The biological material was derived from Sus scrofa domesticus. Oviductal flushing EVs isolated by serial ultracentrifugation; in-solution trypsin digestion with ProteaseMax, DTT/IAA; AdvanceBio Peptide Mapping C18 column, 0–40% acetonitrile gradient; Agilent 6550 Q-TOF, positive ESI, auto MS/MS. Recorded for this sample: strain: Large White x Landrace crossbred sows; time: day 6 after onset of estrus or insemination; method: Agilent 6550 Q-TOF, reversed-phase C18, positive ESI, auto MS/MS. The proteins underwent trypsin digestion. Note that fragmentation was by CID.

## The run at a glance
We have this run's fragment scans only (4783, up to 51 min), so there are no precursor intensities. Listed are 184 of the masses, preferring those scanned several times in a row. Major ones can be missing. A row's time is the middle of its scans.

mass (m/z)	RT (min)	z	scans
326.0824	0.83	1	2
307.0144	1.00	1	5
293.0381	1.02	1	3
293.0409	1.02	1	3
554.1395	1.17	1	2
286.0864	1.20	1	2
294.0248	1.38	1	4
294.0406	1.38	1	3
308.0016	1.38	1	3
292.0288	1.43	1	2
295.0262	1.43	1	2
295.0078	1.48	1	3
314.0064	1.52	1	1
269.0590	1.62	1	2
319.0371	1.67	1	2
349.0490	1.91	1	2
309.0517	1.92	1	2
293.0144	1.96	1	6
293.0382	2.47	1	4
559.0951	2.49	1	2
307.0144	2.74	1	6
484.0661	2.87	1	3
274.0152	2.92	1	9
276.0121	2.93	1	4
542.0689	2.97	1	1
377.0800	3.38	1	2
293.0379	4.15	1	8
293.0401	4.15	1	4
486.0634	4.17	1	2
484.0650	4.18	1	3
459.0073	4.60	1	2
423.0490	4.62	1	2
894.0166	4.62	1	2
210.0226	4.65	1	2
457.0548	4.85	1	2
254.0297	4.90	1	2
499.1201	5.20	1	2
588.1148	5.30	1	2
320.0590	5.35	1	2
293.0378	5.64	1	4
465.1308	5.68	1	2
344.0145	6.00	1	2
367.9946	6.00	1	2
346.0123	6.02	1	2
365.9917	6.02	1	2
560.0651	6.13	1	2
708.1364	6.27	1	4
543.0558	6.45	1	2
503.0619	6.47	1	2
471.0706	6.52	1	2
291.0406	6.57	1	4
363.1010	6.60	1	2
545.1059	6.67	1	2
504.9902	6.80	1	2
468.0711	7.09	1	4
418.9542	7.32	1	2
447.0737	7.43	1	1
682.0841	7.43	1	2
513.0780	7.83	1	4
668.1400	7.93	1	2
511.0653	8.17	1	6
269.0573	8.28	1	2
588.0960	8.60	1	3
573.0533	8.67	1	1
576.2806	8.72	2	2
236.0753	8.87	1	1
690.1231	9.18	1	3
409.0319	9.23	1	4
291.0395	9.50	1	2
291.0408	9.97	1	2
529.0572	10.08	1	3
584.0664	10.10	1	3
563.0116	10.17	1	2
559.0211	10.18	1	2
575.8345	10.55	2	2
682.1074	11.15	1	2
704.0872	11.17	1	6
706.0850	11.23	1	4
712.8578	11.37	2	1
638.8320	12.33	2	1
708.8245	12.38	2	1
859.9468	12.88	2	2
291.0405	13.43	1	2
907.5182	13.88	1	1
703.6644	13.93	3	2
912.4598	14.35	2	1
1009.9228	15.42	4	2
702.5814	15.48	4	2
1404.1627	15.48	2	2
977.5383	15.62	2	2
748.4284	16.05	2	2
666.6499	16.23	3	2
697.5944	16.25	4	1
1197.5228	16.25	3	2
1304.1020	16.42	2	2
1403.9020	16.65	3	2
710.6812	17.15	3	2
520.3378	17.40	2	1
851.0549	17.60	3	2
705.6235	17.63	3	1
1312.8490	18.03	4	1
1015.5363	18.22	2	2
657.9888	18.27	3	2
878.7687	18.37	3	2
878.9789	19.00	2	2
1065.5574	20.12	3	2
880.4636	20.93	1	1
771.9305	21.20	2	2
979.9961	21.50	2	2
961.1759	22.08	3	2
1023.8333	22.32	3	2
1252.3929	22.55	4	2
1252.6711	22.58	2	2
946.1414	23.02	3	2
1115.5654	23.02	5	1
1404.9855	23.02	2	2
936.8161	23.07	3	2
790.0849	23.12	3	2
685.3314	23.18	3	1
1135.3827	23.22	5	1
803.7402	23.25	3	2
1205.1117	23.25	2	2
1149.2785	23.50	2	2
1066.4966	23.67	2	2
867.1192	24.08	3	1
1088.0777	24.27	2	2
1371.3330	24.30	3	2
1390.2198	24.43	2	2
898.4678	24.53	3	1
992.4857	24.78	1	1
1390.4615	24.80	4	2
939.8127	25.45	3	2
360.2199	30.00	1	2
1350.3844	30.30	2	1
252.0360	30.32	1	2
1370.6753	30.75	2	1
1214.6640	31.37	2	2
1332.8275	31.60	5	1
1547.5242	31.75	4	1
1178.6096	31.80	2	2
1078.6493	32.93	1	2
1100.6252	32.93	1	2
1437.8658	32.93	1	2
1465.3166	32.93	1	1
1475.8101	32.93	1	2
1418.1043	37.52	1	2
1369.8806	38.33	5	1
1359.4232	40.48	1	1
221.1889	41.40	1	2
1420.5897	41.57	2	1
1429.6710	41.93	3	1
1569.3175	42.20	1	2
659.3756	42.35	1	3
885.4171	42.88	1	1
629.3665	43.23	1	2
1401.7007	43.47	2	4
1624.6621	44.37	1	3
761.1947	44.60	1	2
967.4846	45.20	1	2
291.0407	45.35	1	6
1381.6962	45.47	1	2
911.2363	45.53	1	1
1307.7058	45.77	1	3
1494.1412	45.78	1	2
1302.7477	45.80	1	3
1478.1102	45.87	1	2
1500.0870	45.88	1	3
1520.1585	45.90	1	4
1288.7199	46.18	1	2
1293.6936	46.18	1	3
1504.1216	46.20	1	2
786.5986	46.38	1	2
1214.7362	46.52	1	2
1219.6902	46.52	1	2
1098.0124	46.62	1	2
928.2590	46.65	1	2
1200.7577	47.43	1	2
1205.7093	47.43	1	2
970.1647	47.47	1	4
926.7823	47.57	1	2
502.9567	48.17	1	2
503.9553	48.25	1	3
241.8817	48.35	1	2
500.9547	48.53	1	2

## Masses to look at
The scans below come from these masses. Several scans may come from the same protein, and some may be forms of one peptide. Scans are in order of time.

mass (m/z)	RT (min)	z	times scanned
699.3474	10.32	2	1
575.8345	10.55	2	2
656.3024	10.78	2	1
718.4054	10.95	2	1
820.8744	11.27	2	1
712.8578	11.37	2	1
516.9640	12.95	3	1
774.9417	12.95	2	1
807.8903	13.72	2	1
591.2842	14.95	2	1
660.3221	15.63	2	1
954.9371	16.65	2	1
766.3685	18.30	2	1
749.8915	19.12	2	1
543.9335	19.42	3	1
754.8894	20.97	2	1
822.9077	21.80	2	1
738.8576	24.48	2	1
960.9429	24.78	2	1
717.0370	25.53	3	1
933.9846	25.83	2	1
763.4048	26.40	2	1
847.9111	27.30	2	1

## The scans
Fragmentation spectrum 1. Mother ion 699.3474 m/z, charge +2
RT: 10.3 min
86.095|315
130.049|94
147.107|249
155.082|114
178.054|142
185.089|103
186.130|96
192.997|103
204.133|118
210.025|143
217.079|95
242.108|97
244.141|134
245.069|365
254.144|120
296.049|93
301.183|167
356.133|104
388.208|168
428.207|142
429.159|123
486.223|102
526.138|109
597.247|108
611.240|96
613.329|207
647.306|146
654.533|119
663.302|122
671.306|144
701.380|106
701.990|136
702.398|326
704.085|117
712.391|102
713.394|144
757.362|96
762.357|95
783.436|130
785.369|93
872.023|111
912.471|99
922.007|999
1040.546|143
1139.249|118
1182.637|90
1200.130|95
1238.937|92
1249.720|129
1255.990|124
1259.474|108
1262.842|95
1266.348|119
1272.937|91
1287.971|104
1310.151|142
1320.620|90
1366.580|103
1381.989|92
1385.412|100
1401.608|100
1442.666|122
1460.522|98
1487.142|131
Leading candidate: N[+0.9840]ELGAEAVGPASPGK
Chance of being right: 0.98
Also possible: none found
From: Oviduct-specific glycoprotein (OVGP1, Q28990)
Labelled peaks:
86.095,Imm-L/I
204.133,y2+
217.079,a2+
301.183,y3+
486.223,b5+
597.247,b6-H2O+
613.329,y7+
712.391,y8+
783.436,y9+
785.369,b8+
912.471,y10+
1040.546,y12+

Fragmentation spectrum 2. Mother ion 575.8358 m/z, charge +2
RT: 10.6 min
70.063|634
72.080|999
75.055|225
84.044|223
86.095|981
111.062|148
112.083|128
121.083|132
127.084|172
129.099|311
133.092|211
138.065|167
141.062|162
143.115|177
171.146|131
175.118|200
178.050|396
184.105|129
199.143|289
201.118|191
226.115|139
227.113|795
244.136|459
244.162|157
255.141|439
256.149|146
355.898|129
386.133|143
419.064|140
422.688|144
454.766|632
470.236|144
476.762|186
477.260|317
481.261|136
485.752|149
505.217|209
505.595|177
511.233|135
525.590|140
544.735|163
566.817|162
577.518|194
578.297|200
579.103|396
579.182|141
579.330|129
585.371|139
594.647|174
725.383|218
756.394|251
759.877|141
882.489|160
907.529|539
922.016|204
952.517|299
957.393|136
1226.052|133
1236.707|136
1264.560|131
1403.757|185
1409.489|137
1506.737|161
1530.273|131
Leading candidate: no peptide assigned

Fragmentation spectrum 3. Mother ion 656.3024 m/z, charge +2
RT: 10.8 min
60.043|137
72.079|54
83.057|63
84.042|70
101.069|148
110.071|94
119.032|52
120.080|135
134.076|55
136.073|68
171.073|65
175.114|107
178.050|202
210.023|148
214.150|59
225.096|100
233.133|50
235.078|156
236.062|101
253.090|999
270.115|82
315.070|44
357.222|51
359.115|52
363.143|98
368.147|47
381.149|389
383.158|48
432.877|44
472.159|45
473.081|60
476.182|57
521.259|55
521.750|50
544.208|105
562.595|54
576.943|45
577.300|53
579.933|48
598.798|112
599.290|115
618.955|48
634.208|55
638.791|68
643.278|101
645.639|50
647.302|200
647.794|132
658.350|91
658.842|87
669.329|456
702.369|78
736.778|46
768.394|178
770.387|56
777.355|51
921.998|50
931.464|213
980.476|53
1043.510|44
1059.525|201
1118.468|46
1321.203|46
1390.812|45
Leading candidate: DHQYVPYAYR
Chance of being right: 0.99
Also possible: none found
From: Oviduct-specific glycoprotein (OVGP1, Q28990)
Labelled peaks:
72.079,Imm-V
84.042,Imm-Q-NH3
101.069,Imm-Q
110.071,Imm-H
136.073,Imm-Y
175.114,y1+
225.096,a2+
235.078,b2-H2O+
253.090,b2+
363.143,b3-H2O+
381.149,b3+
521.750,y8-NH3++
544.208,b4+
598.798,y9++
643.278,b5+
647.302,parent-H2O++
647.794,parent-NH3++
669.329,y5+
768.394,y6+
931.464,y7+
1059.525,y8+

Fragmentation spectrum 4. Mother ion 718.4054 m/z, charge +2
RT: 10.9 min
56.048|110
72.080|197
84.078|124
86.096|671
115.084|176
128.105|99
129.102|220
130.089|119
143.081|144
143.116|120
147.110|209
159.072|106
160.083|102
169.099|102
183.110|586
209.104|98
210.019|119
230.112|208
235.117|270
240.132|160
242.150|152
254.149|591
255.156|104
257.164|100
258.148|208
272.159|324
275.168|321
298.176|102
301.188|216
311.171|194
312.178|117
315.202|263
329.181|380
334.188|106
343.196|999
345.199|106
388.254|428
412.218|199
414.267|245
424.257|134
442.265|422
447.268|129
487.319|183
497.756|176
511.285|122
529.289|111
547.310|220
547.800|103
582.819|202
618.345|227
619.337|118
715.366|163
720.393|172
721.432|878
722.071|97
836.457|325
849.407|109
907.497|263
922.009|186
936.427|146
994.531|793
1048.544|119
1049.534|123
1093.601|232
Leading candidate: LSAAVSADPHVIQK
Chance of being right: 0.99
Also possible: none found
From: Oviduct-specific glycoprotein (OVGP1, Q28990)
Labelled peaks:
72.080,Imm-V
86.096,Imm-L/I
129.102,y1-H2O+
143.081,internal AA
183.110,b2-H2O+
230.112,internal SAA
235.117,internal PH
242.150,internal IQ
254.149,b3-H2O+
258.148,y2-NH3+
272.159,b3+
275.168,y2+
315.202,a4+
329.181,internal SAAV
334.188,internal PHV
343.196,b4+
388.254,y3+
414.267,a5+
424.257,b5-H2O+
442.265,b5+
447.268,internal PHVI
487.319,y4+
511.285,b6-H2O+
529.289,b6+
547.310,y10++
582.819,y11++
618.345,y12++
715.366,b8+
721.432,y6+
836.457,y7+
907.497,y8+
994.531,y9+
1048.544,b11+
1093.601,y10+

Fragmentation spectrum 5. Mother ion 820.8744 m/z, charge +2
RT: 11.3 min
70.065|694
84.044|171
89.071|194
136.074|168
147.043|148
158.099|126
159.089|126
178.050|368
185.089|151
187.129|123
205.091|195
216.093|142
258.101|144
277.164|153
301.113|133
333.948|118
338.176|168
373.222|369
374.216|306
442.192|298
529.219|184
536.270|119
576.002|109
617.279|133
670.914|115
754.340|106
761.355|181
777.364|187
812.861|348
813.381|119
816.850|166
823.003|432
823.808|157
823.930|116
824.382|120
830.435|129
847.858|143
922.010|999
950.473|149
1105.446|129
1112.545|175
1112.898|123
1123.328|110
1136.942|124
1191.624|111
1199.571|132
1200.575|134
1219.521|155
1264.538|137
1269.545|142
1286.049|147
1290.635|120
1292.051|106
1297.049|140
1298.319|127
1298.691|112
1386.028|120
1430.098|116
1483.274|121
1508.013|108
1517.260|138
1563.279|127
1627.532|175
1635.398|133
Leading candidate: SPEQSYQGDLYPTR
Chance of being right: 0.35
Also possible: none found
From: G protein-coupled receptor class C group 5 member C (GPRC5C, A0A287BM30), if the peptide is right
Labelled peaks:
70.065,Imm-P
84.044,Imm-E-H2O
136.074,Imm-Y
185.089,b2+
301.113,internal QGD
373.222,y3+
442.192,b4+
529.219,b5+
777.364,y13++
1112.545,y9+
1199.571,y10+
1200.575,y10+ isotope

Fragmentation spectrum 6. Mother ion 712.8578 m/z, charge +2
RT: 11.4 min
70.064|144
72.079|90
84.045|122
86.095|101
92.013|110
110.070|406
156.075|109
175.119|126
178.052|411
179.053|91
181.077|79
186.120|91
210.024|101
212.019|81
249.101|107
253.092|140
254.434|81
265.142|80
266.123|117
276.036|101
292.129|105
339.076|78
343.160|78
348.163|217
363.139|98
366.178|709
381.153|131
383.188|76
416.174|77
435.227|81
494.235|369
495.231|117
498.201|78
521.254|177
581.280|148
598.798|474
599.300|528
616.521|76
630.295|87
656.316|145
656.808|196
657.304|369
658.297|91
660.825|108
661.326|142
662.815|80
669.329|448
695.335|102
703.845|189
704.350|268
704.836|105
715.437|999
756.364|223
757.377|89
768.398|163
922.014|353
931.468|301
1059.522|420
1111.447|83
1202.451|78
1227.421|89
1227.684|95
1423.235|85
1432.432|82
Against scan 3, this peptide measures about 113.11 Da heavier. Recurring here: that scan's y1+, y5+, y6+, y7+, y8+ and y9++. Moved by the same mass: scan 3's b4+ to 657.304 (b5+ here).
Leading candidate: IDHQYVPYAYR
Chance of being right: 0.99
Also possible: none found
From: Oviduct-specific glycoprotein (OVGP1, Q28990)
Labelled peaks:
70.064,Imm-P
72.079,Imm-V
84.045,Imm-Q-NH3
86.095,Imm-L/I
110.070,Imm-H
175.119,y1+
253.092,internal DH
266.123,internal HQ
292.129,internal QY
348.163,b3-H2O+
366.178,b3+
381.153,internal DHQ
494.235,b4+
598.798,y9++
599.300,y9++ isotope
656.316,y10++
657.304,b5+
669.329,y5+
703.845,parent-H2O++
704.350,parent-NH3++
756.364,b6+
768.398,y6+
931.468,y7+
1059.522,y8+

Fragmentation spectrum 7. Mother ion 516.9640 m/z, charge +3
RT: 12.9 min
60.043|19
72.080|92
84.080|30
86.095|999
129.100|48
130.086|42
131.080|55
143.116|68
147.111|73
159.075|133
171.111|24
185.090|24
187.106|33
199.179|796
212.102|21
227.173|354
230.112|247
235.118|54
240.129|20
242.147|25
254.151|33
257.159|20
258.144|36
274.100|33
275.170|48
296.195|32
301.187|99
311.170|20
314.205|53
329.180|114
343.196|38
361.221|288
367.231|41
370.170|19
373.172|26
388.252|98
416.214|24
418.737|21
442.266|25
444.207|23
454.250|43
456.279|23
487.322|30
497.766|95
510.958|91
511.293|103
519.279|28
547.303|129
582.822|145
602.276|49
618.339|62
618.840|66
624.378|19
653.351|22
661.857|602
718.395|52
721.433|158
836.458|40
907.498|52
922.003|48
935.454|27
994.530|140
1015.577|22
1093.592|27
Compared with scan 4, the neutral mass is about 113.07 Da heavier. Shared peaks include scan 4's y6+, y7+, y8+, y9+, y10+, y10++, y11++ and y12++. Moved by the same mass: that scan's b4+ to 456.279 (b5+ here).
Leading candidate: LLSAAVSADPHVIQK
Chance of being right: 0.99
Also possible: none found
From: Oviduct-specific glycoprotein (OVGP1, Q28990)
Labelled peaks:
72.080,Imm-V
84.080,Imm-K-NH3
86.095,Imm-L/I
129.100,y1-H2O+
130.086,y1-NH3+
131.080,internal SA-CO
143.116,internal AV-CO
147.111,y1+
159.075,internal SA
171.111,internal AV
187.106,internal VS
199.179,a2+
212.102,internal SAA-H2O
227.173,b2+
230.112,internal SAA
235.118,internal PH
242.147,internal IQ
257.159,y2-H2O+
258.144,y2-NH3+
274.100,internal SAD
275.170,y2+
296.195,b3-H2O+
314.205,b3+
329.180,internal SAAV
343.196,internal LSAA
361.221,y6++
367.231,b4-H2O+
373.172,internal VSAD
388.252,y3+
418.737,y7++
454.250,y8++
456.279,b5+
487.322,y4+
497.766,y9++
510.958,parent-H2O+++
511.293,parent-NH3+++
547.303,y10++
582.822,y11++
618.339,y12++
618.840,y12++ isotope
624.378,y5+
653.351,y13-NH3++
661.857,y13++
718.395,y14++
721.433,y6+
836.458,y7+
907.498,y8+
994.530,y9+
1093.592,y10+

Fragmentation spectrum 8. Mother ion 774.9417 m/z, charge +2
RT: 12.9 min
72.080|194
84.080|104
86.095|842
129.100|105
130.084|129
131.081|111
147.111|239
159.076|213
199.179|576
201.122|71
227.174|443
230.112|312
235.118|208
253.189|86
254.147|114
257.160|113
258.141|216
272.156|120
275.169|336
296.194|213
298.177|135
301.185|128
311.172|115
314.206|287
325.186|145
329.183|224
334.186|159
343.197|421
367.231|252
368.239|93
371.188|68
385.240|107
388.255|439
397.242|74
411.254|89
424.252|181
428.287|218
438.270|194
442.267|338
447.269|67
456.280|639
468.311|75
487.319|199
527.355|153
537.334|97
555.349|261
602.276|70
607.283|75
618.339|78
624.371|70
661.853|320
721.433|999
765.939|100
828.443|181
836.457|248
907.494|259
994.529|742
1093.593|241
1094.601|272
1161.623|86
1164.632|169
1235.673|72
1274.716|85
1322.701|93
The same neutral mass as scan 7, in a different charge state and at about the same time. Recurring here: scan 7's y5+, y6+, y7+, y8+, y9+, y10+, y12++ and y13++.
Leading candidate: LLSAAVSADPHVIQK
Chance of being right: 0.99
Also possible: none found
From: Oviduct-specific glycoprotein (OVGP1, Q28990)
Labelled peaks:
72.080,Imm-V
84.080,Imm-K-NH3
86.095,Imm-L/I
130.084,y1-NH3+
131.081,internal SA-CO
147.111,y1+
159.076,internal SA
199.179,a2+
201.122,internal LS
227.174,b2+
230.112,internal SAA
235.118,internal PH
257.160,y2-H2O+
258.141,y2-NH3+
275.169,y2+
296.194,b3-H2O+
314.206,b3+
329.183,internal SAAV
334.186,internal PHV
343.197,internal LSAA
367.231,b4-H2O+
385.240,b4+
388.255,y3+
428.287,a5+
438.270,b5-H2O+
447.269,internal PHVI
456.280,b5+
487.319,y4+
527.355,a6+
537.334,b6-H2O+
555.349,b6+
618.339,y12++
624.371,y5+
661.853,y13++
721.433,y6+
765.939,parent-H2O++
828.443,b9+
836.457,y7+
907.494,y8+
994.529,y9+
1093.593,y10+
1094.601,y10+ isotope
1161.623,b12+
1164.632,y11+
1235.673,y12+
1274.716,b13+
1322.701,y13+

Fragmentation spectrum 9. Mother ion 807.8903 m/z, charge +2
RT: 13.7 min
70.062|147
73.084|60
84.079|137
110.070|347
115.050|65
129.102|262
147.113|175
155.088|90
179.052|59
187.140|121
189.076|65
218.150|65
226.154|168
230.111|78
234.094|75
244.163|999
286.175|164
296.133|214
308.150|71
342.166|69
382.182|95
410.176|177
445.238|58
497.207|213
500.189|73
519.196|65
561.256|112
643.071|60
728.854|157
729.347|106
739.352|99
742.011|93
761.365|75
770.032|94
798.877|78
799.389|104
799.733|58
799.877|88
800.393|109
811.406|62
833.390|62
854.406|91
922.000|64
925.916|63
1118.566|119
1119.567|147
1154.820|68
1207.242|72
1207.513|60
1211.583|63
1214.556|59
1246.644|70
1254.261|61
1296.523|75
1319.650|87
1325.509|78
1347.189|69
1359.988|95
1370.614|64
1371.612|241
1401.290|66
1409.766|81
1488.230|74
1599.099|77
Leading candidate: TGHNSPLFSLSDDPK
Chance of being right: 0.99
Also possible: none found
From: Oviduct-specific glycoprotein (OVGP1, Q28990)
Labelled peaks:
70.062,Imm-P
110.070,Imm-H
129.102,y1-H2O+
147.113,y1+
226.154,y2-H2O+
244.163,y2+
296.133,b3+
342.166,y3-NH3+
382.182,a4+
410.176,b4+
497.207,b5+
561.256,y5+
728.854,y13++
761.365,y7+
798.877,parent-H2O++
854.406,b8+
1118.566,y10+
1119.567,y10+ isotope
1319.650,y12+
1371.612,b13+

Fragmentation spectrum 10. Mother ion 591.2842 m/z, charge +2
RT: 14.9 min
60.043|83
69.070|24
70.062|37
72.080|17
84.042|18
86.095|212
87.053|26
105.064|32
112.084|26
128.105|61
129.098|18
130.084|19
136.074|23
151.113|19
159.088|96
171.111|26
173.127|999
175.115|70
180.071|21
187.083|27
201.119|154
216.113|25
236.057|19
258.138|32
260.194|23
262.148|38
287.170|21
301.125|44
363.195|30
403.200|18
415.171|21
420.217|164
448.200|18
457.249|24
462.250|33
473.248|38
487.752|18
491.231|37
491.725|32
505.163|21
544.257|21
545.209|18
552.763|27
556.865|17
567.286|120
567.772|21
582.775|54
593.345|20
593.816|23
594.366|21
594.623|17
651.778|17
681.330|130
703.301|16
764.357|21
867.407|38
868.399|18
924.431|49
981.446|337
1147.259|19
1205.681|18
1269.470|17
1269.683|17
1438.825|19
Leading candidate: SIGGWNFGTSR
Chance of being right: 0.99
Also possible: none found
From: Oviduct-specific glycoprotein (OVGP1, Q28990)
Labelled peaks:
60.043,a1+
86.095,Imm-L/I
159.088,Imm-W
171.111,internal IG
173.127,a2+
175.115,y1+
201.119,b2+
262.148,y2+
301.125,internal WN
363.195,y3+
403.200,y4-NH3+
415.171,internal GGWN
420.217,y4+
491.231,y9++
567.286,y5+
582.775,parent-NH3++
681.330,y6+
867.407,y7+
924.431,y8+
981.446,y9+

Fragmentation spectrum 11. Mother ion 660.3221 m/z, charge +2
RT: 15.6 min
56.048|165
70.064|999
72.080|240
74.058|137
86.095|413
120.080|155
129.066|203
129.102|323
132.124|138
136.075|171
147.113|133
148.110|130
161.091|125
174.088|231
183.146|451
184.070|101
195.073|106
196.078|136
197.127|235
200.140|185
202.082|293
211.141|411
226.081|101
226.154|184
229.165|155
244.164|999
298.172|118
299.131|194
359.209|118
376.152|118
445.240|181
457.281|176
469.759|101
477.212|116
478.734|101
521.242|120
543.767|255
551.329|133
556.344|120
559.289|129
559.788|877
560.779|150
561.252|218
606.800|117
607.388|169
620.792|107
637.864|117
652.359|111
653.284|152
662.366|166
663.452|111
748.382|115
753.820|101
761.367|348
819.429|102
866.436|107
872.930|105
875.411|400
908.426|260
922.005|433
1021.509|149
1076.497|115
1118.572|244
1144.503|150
Against scan 9, the neutral mass is about 295.14 Da lighter. Shared peaks include that scan's y1+, y2+, y5+, y7+ and y10+. Moved by the same mass: that scan's b13+ to 1076.497 (b10+ here).
Leading candidate: NSPLFSLSDDPK
Chance of being right: 0.99
Also possible: none found
From: Oviduct-specific glycoprotein (OVGP1, Q28990)
Labelled peaks:
70.064,Imm-P
86.095,Imm-L/I
120.080,Imm-F
129.102,y1-H2O+
147.113,y1+
174.088,a2+
184.070,b2-H2O+
202.082,b2+
226.154,y2-H2O+
244.164,y2+
299.131,b3+
559.289,b5+
559.788,y10++
561.252,y5+
761.367,y7+
908.426,y8+
1021.509,y9+
1076.497,b10+
1118.572,y10+

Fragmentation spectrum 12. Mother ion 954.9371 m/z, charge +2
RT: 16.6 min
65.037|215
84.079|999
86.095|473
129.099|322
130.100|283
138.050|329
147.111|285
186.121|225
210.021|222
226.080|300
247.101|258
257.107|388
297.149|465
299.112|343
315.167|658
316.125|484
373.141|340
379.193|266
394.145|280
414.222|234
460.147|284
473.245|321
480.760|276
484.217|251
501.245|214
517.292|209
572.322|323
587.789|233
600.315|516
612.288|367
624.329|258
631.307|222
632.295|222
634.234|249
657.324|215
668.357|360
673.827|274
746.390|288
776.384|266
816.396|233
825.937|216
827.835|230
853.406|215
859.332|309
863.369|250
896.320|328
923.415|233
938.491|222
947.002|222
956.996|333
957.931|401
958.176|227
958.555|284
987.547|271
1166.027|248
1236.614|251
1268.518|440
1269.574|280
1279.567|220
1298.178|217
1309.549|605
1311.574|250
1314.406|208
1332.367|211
Leading candidate: GKEWVGYDDDISFSYK
Chance of being right: 0.90
Also possible: none found
From: Oviduct-specific glycoprotein (OVGP1, Q28990)
Labelled peaks:
84.079,Imm-K-NH3
86.095,Imm-L/I
147.111,y1+
186.121,b2+
315.167,b3+
379.193,y3-H2O+
473.245,a4+
484.217,b4-NH3+
501.245,b4+
600.315,b5+
631.307,y5+
657.324,b6+
1309.549,y11+

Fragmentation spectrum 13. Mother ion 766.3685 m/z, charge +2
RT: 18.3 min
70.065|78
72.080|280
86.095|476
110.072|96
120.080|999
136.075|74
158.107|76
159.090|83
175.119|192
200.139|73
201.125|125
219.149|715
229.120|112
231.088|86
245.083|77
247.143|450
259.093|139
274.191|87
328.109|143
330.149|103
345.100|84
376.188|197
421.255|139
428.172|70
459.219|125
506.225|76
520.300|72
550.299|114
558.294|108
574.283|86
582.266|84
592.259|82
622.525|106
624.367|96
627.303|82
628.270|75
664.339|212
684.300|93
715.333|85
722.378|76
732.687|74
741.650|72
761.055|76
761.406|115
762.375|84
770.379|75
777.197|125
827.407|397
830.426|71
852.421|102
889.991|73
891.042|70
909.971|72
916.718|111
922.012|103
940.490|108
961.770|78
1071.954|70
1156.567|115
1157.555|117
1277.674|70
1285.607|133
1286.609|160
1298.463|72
Leading candidate: FVEESIYNEFVR
Chance of being right: 0.99
Also possible: none found
From: Aldehyde dehydrogenase 1A1 (ALDH1A1, I3LRS5)
Labelled peaks:
72.080,Imm-V
86.095,Imm-L/I
120.080,Imm-F
136.075,Imm-Y
175.119,y1+
201.125,internal SI
219.149,a2+
229.120,internal VE
247.143,b2+
259.093,internal EE
274.191,y2+
376.188,b3+
421.255,y3+
550.299,y4+
592.259,b5+
664.339,y5+
827.407,y6+
940.490,y7+
1156.567,y9+
1285.607,y10+
1286.609,y10+ isotope

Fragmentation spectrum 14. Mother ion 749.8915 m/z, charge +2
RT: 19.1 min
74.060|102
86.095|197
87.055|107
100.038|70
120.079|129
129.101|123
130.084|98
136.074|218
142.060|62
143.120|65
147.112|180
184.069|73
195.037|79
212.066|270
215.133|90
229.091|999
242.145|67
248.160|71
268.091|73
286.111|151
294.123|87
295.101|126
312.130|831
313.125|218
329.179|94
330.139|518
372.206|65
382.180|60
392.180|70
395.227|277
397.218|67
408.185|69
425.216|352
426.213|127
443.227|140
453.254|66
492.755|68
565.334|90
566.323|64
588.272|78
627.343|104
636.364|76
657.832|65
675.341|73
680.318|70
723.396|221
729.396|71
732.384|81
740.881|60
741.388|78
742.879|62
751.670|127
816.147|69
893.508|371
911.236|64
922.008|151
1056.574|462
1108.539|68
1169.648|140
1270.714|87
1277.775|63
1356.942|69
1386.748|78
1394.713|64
Leading candidate: NNTLYGLSAGIFTK
Chance of being right: 0.99
Also possible: none found
From: Aldehyde dehydrogenase 1A1 (ALDH1A1, I3LRS5)
Labelled peaks:
74.060,Imm-T
86.095,Imm-L/I
87.055,a1+
120.079,Imm-F
129.101,y1-H2O+
130.084,y1-NH3+
136.074,Imm-Y
147.112,y1+
212.066,b2-NH3+
229.091,b2+
248.160,y2+
312.130,b3-H2O+
329.179,internal NTL
330.139,b3+
395.227,y3+
425.216,b4-H2O+
443.227,b4+
565.334,y5+
588.272,b5-H2O+
627.343,y12-NH3++
636.364,y6+
723.396,y7+
740.881,parent-H2O++
741.388,parent-NH3++
893.508,y9+
1056.574,y10+
1169.648,y11+
1270.714,y12+

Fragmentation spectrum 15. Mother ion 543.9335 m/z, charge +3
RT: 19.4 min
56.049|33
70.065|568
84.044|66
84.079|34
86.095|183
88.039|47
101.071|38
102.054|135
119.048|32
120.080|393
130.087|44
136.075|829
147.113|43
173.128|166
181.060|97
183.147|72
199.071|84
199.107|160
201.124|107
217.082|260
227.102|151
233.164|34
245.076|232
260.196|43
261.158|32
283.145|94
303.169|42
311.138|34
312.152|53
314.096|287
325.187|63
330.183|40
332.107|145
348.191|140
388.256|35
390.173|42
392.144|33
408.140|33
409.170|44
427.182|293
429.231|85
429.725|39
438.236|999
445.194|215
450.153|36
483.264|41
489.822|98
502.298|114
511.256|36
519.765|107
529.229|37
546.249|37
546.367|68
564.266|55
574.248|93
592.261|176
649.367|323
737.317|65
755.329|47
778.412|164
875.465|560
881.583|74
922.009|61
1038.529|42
Leading candidate: DESIFYPEFNQLK
Chance of being right: 0.99
Also possible: none found
From: Oviduct-specific glycoprotein (OVGP1, Q28990)
Labelled peaks:
70.065,Imm-P
84.044,Imm-E-H2O
84.079,Imm-K-NH3
86.095,Imm-L/I
88.039,a1+
101.071,Imm-Q
102.054,Imm-E
120.080,Imm-F
130.087,y1-NH3+
136.075,Imm-Y
147.113,y1+
173.128,internal SI-CO
199.107,internal PE-CO
201.124,internal SI
217.082,a2+
227.102,internal PE
233.164,internal IF-CO
245.076,b2+
260.196,y2+
261.158,internal IF
283.145,internal FY-CO
311.138,internal FY
314.096,b3-H2O+
325.187,y5++
330.183,internal SIF-H2O
332.107,b3+
348.191,internal SIF
388.256,y3+
427.182,b4-H2O+
429.231,y7-H2O++
429.725,y7-NH3++
438.236,y7++
445.194,b4+
502.298,y4+
511.256,y8-NH3++
519.765,y8++
564.266,a5+
574.248,b5-H2O+
592.261,b5+
649.367,y5+
737.317,b6-H2O+
755.329,b6+
778.412,y6+
875.465,y7+
1038.529,y8+

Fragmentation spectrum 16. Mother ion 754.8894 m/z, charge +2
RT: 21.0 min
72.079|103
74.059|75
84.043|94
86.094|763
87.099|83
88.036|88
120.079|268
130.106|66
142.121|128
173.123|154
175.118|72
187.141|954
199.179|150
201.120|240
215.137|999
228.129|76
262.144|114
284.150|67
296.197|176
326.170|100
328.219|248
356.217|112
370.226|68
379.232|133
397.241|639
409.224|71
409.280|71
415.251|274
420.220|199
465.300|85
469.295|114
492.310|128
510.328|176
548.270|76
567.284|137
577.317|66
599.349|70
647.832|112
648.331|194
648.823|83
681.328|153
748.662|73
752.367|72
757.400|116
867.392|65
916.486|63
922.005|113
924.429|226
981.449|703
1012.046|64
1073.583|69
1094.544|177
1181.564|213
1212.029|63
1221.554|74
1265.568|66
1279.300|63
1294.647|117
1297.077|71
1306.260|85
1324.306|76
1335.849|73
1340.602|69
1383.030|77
Against scan 10, the neutral mass is about 327.21 Da heavier. Recurring here: scan 10's y1+, y4+, y5+, y6+, y8+ and y9+.
Leading candidate: TLLSIGGWNFGTSR
Chance of being right: 0.99
Also possible: none found
From: Oviduct-specific glycoprotein (OVGP1, Q28990)
Labelled peaks:
74.059,a1+
86.094,Imm-L/I
87.099,Imm-L/I isotope
120.079,Imm-F
175.118,y1+
187.141,a2+
215.137,b2+
328.219,b3+
397.241,b4-H2O+
415.251,b4+
420.220,y4+
510.328,b5-H2O+
567.284,y5+
647.832,y12++
681.328,y6+
924.429,y8+
981.449,y9+
1094.544,y10+
1181.564,y11+
1294.647,y12+

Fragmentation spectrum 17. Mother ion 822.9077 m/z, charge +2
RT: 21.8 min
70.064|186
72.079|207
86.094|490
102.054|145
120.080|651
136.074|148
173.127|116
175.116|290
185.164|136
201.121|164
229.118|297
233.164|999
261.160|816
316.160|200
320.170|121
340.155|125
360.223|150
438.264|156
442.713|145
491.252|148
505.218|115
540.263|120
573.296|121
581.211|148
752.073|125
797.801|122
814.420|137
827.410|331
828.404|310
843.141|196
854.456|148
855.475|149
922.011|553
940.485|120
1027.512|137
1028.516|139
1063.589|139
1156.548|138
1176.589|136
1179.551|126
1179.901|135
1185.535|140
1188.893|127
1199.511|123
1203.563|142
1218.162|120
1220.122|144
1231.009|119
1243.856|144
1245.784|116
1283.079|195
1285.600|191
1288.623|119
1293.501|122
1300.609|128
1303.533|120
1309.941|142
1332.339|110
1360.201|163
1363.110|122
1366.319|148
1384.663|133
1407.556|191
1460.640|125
Relative to scan 13, the neutral mass is about 113.08 Da heavier. Recurring here: that scan's y1+, y6+, y7+, y9+ and y10+. Moved by the same mass: that scan's b2+ to 360.223 (b3+ here).
Leading candidate: LFVEESIYNEFVR
Chance of being right: 0.99
Also possible: none found
From: Aldehyde dehydrogenase 1A1 (ALDH1A1, I3LRS5)
Labelled peaks:
72.079,Imm-V
86.094,Imm-L/I
102.054,Imm-E
120.080,Imm-F
136.074,Imm-Y
175.116,y1+
233.164,a2+
261.160,b2+
360.223,b3+
827.410,y6+
940.485,y7+
1027.512,y8+
1028.516,y8+ isotope
1156.548,y9+
1285.600,y10+
1384.663,y11+

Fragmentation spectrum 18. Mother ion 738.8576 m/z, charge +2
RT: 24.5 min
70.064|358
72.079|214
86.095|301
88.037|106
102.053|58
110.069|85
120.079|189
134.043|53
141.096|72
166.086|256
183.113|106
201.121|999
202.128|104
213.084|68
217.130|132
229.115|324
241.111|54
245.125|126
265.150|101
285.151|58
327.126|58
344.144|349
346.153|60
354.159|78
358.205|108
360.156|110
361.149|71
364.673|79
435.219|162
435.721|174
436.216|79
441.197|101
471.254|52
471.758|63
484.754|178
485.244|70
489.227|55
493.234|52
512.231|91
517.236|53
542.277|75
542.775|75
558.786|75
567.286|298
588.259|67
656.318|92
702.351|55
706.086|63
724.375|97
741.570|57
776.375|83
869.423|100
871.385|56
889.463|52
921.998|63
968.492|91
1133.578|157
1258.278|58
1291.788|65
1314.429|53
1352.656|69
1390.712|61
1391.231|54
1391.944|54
Leading candidate: DLDPFLC[+57.0215]THLVF
Chance of being right: 0.99
Also possible: none found
From: Oviduct-specific glycoprotein (OVGP1, Q28990)
Labelled peaks:
70.064,Imm-P
72.079,Imm-V
86.095,Imm-L/I
110.069,Imm-H
120.079,Imm-F
166.086,y1+
201.121,a2+
213.084,internal DP
229.115,b2+
245.125,internal PF
265.150,y2+
344.144,b3+
360.156,internal DPF
441.197,b4+
567.286,y9++
588.259,b5+
656.318,b11++
776.375,y6+
889.463,y7+
1133.578,y9+

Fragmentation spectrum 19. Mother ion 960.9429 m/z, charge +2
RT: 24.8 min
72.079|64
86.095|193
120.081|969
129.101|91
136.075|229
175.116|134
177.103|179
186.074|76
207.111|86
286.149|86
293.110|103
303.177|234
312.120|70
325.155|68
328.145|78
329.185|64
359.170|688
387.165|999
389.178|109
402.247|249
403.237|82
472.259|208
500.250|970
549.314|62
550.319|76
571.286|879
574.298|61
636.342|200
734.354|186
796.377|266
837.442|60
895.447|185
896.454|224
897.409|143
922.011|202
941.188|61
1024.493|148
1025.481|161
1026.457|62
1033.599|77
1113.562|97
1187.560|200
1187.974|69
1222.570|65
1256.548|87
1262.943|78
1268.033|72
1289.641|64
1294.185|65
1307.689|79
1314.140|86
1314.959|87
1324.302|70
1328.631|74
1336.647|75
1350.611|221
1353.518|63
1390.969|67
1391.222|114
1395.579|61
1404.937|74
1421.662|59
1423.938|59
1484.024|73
Leading candidate: [-17.0265]-QAGFLAYYEVC[+57.0215]SFVQR
Chance of being right: 0.99
Also possible: none found
From: Oviduct-specific glycoprotein (OVGP1, Q28990)
Labelled peaks:
72.079,Imm-V
86.095,Imm-L/I
120.081,Imm-F
136.075,Imm-Y
175.116,y1+
286.149,y2-NH3+
303.177,y2+
359.170,a4+
387.165,b4+
402.247,y3+
500.250,b5+
549.314,y4+
571.286,b6+
636.342,y5+
734.354,b7+
796.377,y6+
895.447,y7+
897.409,b8+
1024.493,y8+
1026.457,b9+
1187.560,y9+
1350.611,y10+
1421.662,y11+

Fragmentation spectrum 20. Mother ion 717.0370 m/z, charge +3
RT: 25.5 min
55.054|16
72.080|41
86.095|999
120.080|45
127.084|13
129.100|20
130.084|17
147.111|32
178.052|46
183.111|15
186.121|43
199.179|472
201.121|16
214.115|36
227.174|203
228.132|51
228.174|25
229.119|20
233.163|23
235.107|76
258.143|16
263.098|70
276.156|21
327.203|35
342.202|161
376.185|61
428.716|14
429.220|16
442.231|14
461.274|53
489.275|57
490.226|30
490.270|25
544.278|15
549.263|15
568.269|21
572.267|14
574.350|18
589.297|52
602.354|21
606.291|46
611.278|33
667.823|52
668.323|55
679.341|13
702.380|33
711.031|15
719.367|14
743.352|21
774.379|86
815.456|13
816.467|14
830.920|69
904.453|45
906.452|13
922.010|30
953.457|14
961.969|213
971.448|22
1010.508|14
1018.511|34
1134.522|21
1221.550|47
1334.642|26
Leading candidate: LLDFINVLSYDLHGSWEK
Chance of being right: 0.99
Also possible: none found
From: Oviduct-specific glycoprotein (OVGP1, Q28990)
Labelled peaks:
72.080,Imm-V
86.095,Imm-L/I
120.080,Imm-F
129.100,y1-H2O+
130.084,y1-NH3+
147.111,y1+
199.179,a2+
227.174,b2+
228.132,internal IN
229.119,internal LD
258.143,y2-H2O+
276.156,y2+
327.203,internal INV
342.202,b3+
376.185,internal LDF
428.716,y7++
461.274,a4+
489.275,b4+
490.226,internal DFIN
549.263,y4+
602.354,b5+
606.291,y5+
611.278,y10++
667.823,y11++
668.323,y11++ isotope
679.341,y17+++
711.031,parent-H2O+++
743.352,y6+
774.379,y13++
815.456,b7+
830.920,y14++
904.453,y15++
953.457,y8-H2O+
961.969,y16++
971.448,y8+
1018.511,y17++
1134.522,y9+
1221.550,y10+
1334.642,y11+

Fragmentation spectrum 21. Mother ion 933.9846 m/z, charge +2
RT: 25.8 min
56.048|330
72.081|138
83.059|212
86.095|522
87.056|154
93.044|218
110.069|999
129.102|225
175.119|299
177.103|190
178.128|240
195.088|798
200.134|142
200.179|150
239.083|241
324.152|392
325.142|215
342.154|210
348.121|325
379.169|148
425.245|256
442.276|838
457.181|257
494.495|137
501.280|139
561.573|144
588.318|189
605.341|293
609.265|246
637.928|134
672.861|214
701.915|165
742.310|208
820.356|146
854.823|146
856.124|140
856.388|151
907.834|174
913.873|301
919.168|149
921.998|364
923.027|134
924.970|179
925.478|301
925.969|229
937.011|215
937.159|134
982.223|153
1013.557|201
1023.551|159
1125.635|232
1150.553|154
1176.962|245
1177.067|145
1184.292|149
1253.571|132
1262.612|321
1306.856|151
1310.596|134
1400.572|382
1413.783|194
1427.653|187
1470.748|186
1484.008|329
Leading candidate: HGFDGLDLFFLYPGLR
Chance of being right: 0.85
Also possible: none found
From: Oviduct-specific glycoprotein (OVGP1, Q28990)
Labelled peaks:
86.095,Imm-L/I
110.069,Imm-H
175.119,y1+
195.088,b2+
342.154,b3+
425.245,y4-NH3+
442.276,y4+
457.181,b4+
588.318,y5-NH3+
605.341,y5+
742.310,b7+
924.970,parent-H2O++
925.478,parent-NH3++
1125.635,y9+
1262.612,b11+

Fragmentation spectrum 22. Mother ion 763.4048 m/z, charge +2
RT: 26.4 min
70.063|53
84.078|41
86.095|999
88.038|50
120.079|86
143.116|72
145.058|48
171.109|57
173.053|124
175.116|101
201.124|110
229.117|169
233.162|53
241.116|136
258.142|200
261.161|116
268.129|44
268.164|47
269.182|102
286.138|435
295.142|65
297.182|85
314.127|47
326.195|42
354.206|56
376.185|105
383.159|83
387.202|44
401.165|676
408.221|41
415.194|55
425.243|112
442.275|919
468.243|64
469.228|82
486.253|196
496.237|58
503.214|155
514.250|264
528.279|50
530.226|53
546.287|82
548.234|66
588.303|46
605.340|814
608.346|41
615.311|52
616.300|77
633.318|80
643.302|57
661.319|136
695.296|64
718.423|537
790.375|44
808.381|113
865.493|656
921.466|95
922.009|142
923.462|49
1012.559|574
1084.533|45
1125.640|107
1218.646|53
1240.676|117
Against scan 21, this peptide measures about 341.16 Da lighter. Recurring here: scan 21's y1+, y4+, y5+ and y9+. Moved by the same mass: scan 21's b11+ to 921.466 (b8+ here).
Leading candidate: DGLDLFFLYPGLR
Chance of being right: 0.99
Also possible: none found
From: Oviduct-specific glycoprotein (OVGP1, Q28990)
Labelled peaks:
70.063,Imm-P
86.095,Imm-L/I
88.038,a1+
120.079,Imm-F
145.058,a2+
173.053,b2+
175.116,y1+
201.124,internal LD-CO
229.117,internal LD
233.162,internal LF-CO
258.142,a3+
261.161,internal LF
268.129,b3-H2O+
268.164,internal PGL
286.138,b3+
295.142,internal FF
376.185,internal DLF
383.159,b4-H2O+
401.165,b4+
425.243,y4-NH3+
442.275,y4+
486.253,a5+
496.237,b5-H2O+
514.250,b5+
588.303,y5-NH3+
605.340,y5+
633.318,a6+
643.302,b6-H2O+
661.319,b6+
718.423,y6+
790.375,b7-H2O+
808.381,b7+
865.493,y7+
921.466,b8+
1012.559,y8+
1084.533,b9+
1125.640,y9+
1240.676,y10+

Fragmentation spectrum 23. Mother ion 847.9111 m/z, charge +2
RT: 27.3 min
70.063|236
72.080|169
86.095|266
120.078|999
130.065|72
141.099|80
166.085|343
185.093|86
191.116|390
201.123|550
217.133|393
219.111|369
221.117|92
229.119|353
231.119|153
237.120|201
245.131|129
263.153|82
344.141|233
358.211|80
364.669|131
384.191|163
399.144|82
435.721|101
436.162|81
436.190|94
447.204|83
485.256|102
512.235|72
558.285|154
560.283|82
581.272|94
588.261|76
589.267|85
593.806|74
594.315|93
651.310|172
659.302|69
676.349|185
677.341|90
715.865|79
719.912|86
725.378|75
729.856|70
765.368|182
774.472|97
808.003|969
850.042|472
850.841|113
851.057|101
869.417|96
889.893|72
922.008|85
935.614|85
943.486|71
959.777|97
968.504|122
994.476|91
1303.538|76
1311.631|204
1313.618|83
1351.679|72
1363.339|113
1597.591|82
Relative to scan 18, this peptide measures about 218.11 Da heavier. Recurring here: scan 18's b2+, b3+, b5+ and y1+. Moved by the same mass, divided by the ion's charge: scan 18's b11++ to 765.368 (b13++ here), y6+ to 994.476 (y8+ here), y9+ to 1351.679 (y11+ here), y9++ to 676.349 (y11++ here).
Leading candidate: DLDPFLC[+57.0215]THLVFAF
Chance of being right: 0.99
Also possible: none found
From: Oviduct-specific glycoprotein (OVGP1, Q28990)
Labelled peaks:
70.063,Imm-P
72.080,Imm-V
86.095,Imm-L/I
120.078,Imm-F
166.085,y1+
201.123,a2+
219.111,y2-H2O+
229.119,b2+
237.120,y2+
344.141,b3+
358.211,internal PFL
384.191,y3+
399.144,internal C[+57.0215]TH
588.261,b5+
676.349,y11++
729.856,b12++
765.368,b13++
994.476,y8+
1311.631,b11+
1351.679,y11+

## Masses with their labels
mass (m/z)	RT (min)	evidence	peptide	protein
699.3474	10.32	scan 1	N[+0.9840]ELGAEAVGPASPGK	OVGP1
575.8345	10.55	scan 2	unlabelled	-
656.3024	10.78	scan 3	DHQYVPYAYR	OVGP1
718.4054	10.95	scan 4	LSAAVSADPHVIQK	OVGP1
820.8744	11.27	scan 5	SPEQSYQGDLYPTR (only a guess)	GPRC5C, if the peptide is right
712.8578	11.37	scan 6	IDHQYVPYAYR	OVGP1
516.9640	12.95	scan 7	LLSAAVSADPHVIQK	OVGP1
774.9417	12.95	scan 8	LLSAAVSADPHVIQK	OVGP1
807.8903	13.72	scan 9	TGHNSPLFSLSDDPK	OVGP1
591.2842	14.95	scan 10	SIGGWNFGTSR	OVGP1
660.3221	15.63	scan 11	NSPLFSLSDDPK	OVGP1
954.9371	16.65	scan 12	GKEWVGYDDDISFSYK	OVGP1
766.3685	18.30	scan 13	FVEESIYNEFVR	ALDH1A1
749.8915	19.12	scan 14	NNTLYGLSAGIFTK	ALDH1A1
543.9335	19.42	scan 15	DESIFYPEFNQLK	OVGP1
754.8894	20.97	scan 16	TLLSIGGWNFGTSR	OVGP1
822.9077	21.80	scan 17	LFVEESIYNEFVR	ALDH1A1
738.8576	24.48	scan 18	DLDPFLC[+57.0215]THLVF	OVGP1
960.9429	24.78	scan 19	[-17.0265]-QAGFLAYYEVC[+57.0215]SFVQR	OVGP1
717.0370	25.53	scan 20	LLDFINVLSYDLHGSWEK	OVGP1
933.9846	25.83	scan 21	HGFDGLDLFFLYPGLR	OVGP1
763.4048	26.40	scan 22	DGLDLFFLYPGLR	OVGP1
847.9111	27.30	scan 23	DLDPFLC[+57.0215]THLVFAF	OVGP1

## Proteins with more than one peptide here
- Scans 1, 3, 4, 6, 7, 8, 9, 10, 11, 12, 15, 16, 18, 19, 20, 21, 22 and 23: 17 peptides of Oviduct-specific glycoprotein (OVGP1, Q28990). These scans cover residues 45-58, 73-85, 93-106, 131-146, 180-194, 204-221, 223-237, 275-289, 293-308 and 314-340 of its 527 residues.
- Scans 13, 14 and 17: 3 peptides of Aldehyde dehydrogenase 1A1 (ALDH1A1, I3LRS5). These scans cover residues 309-321 and 422-435 of its 501 residues.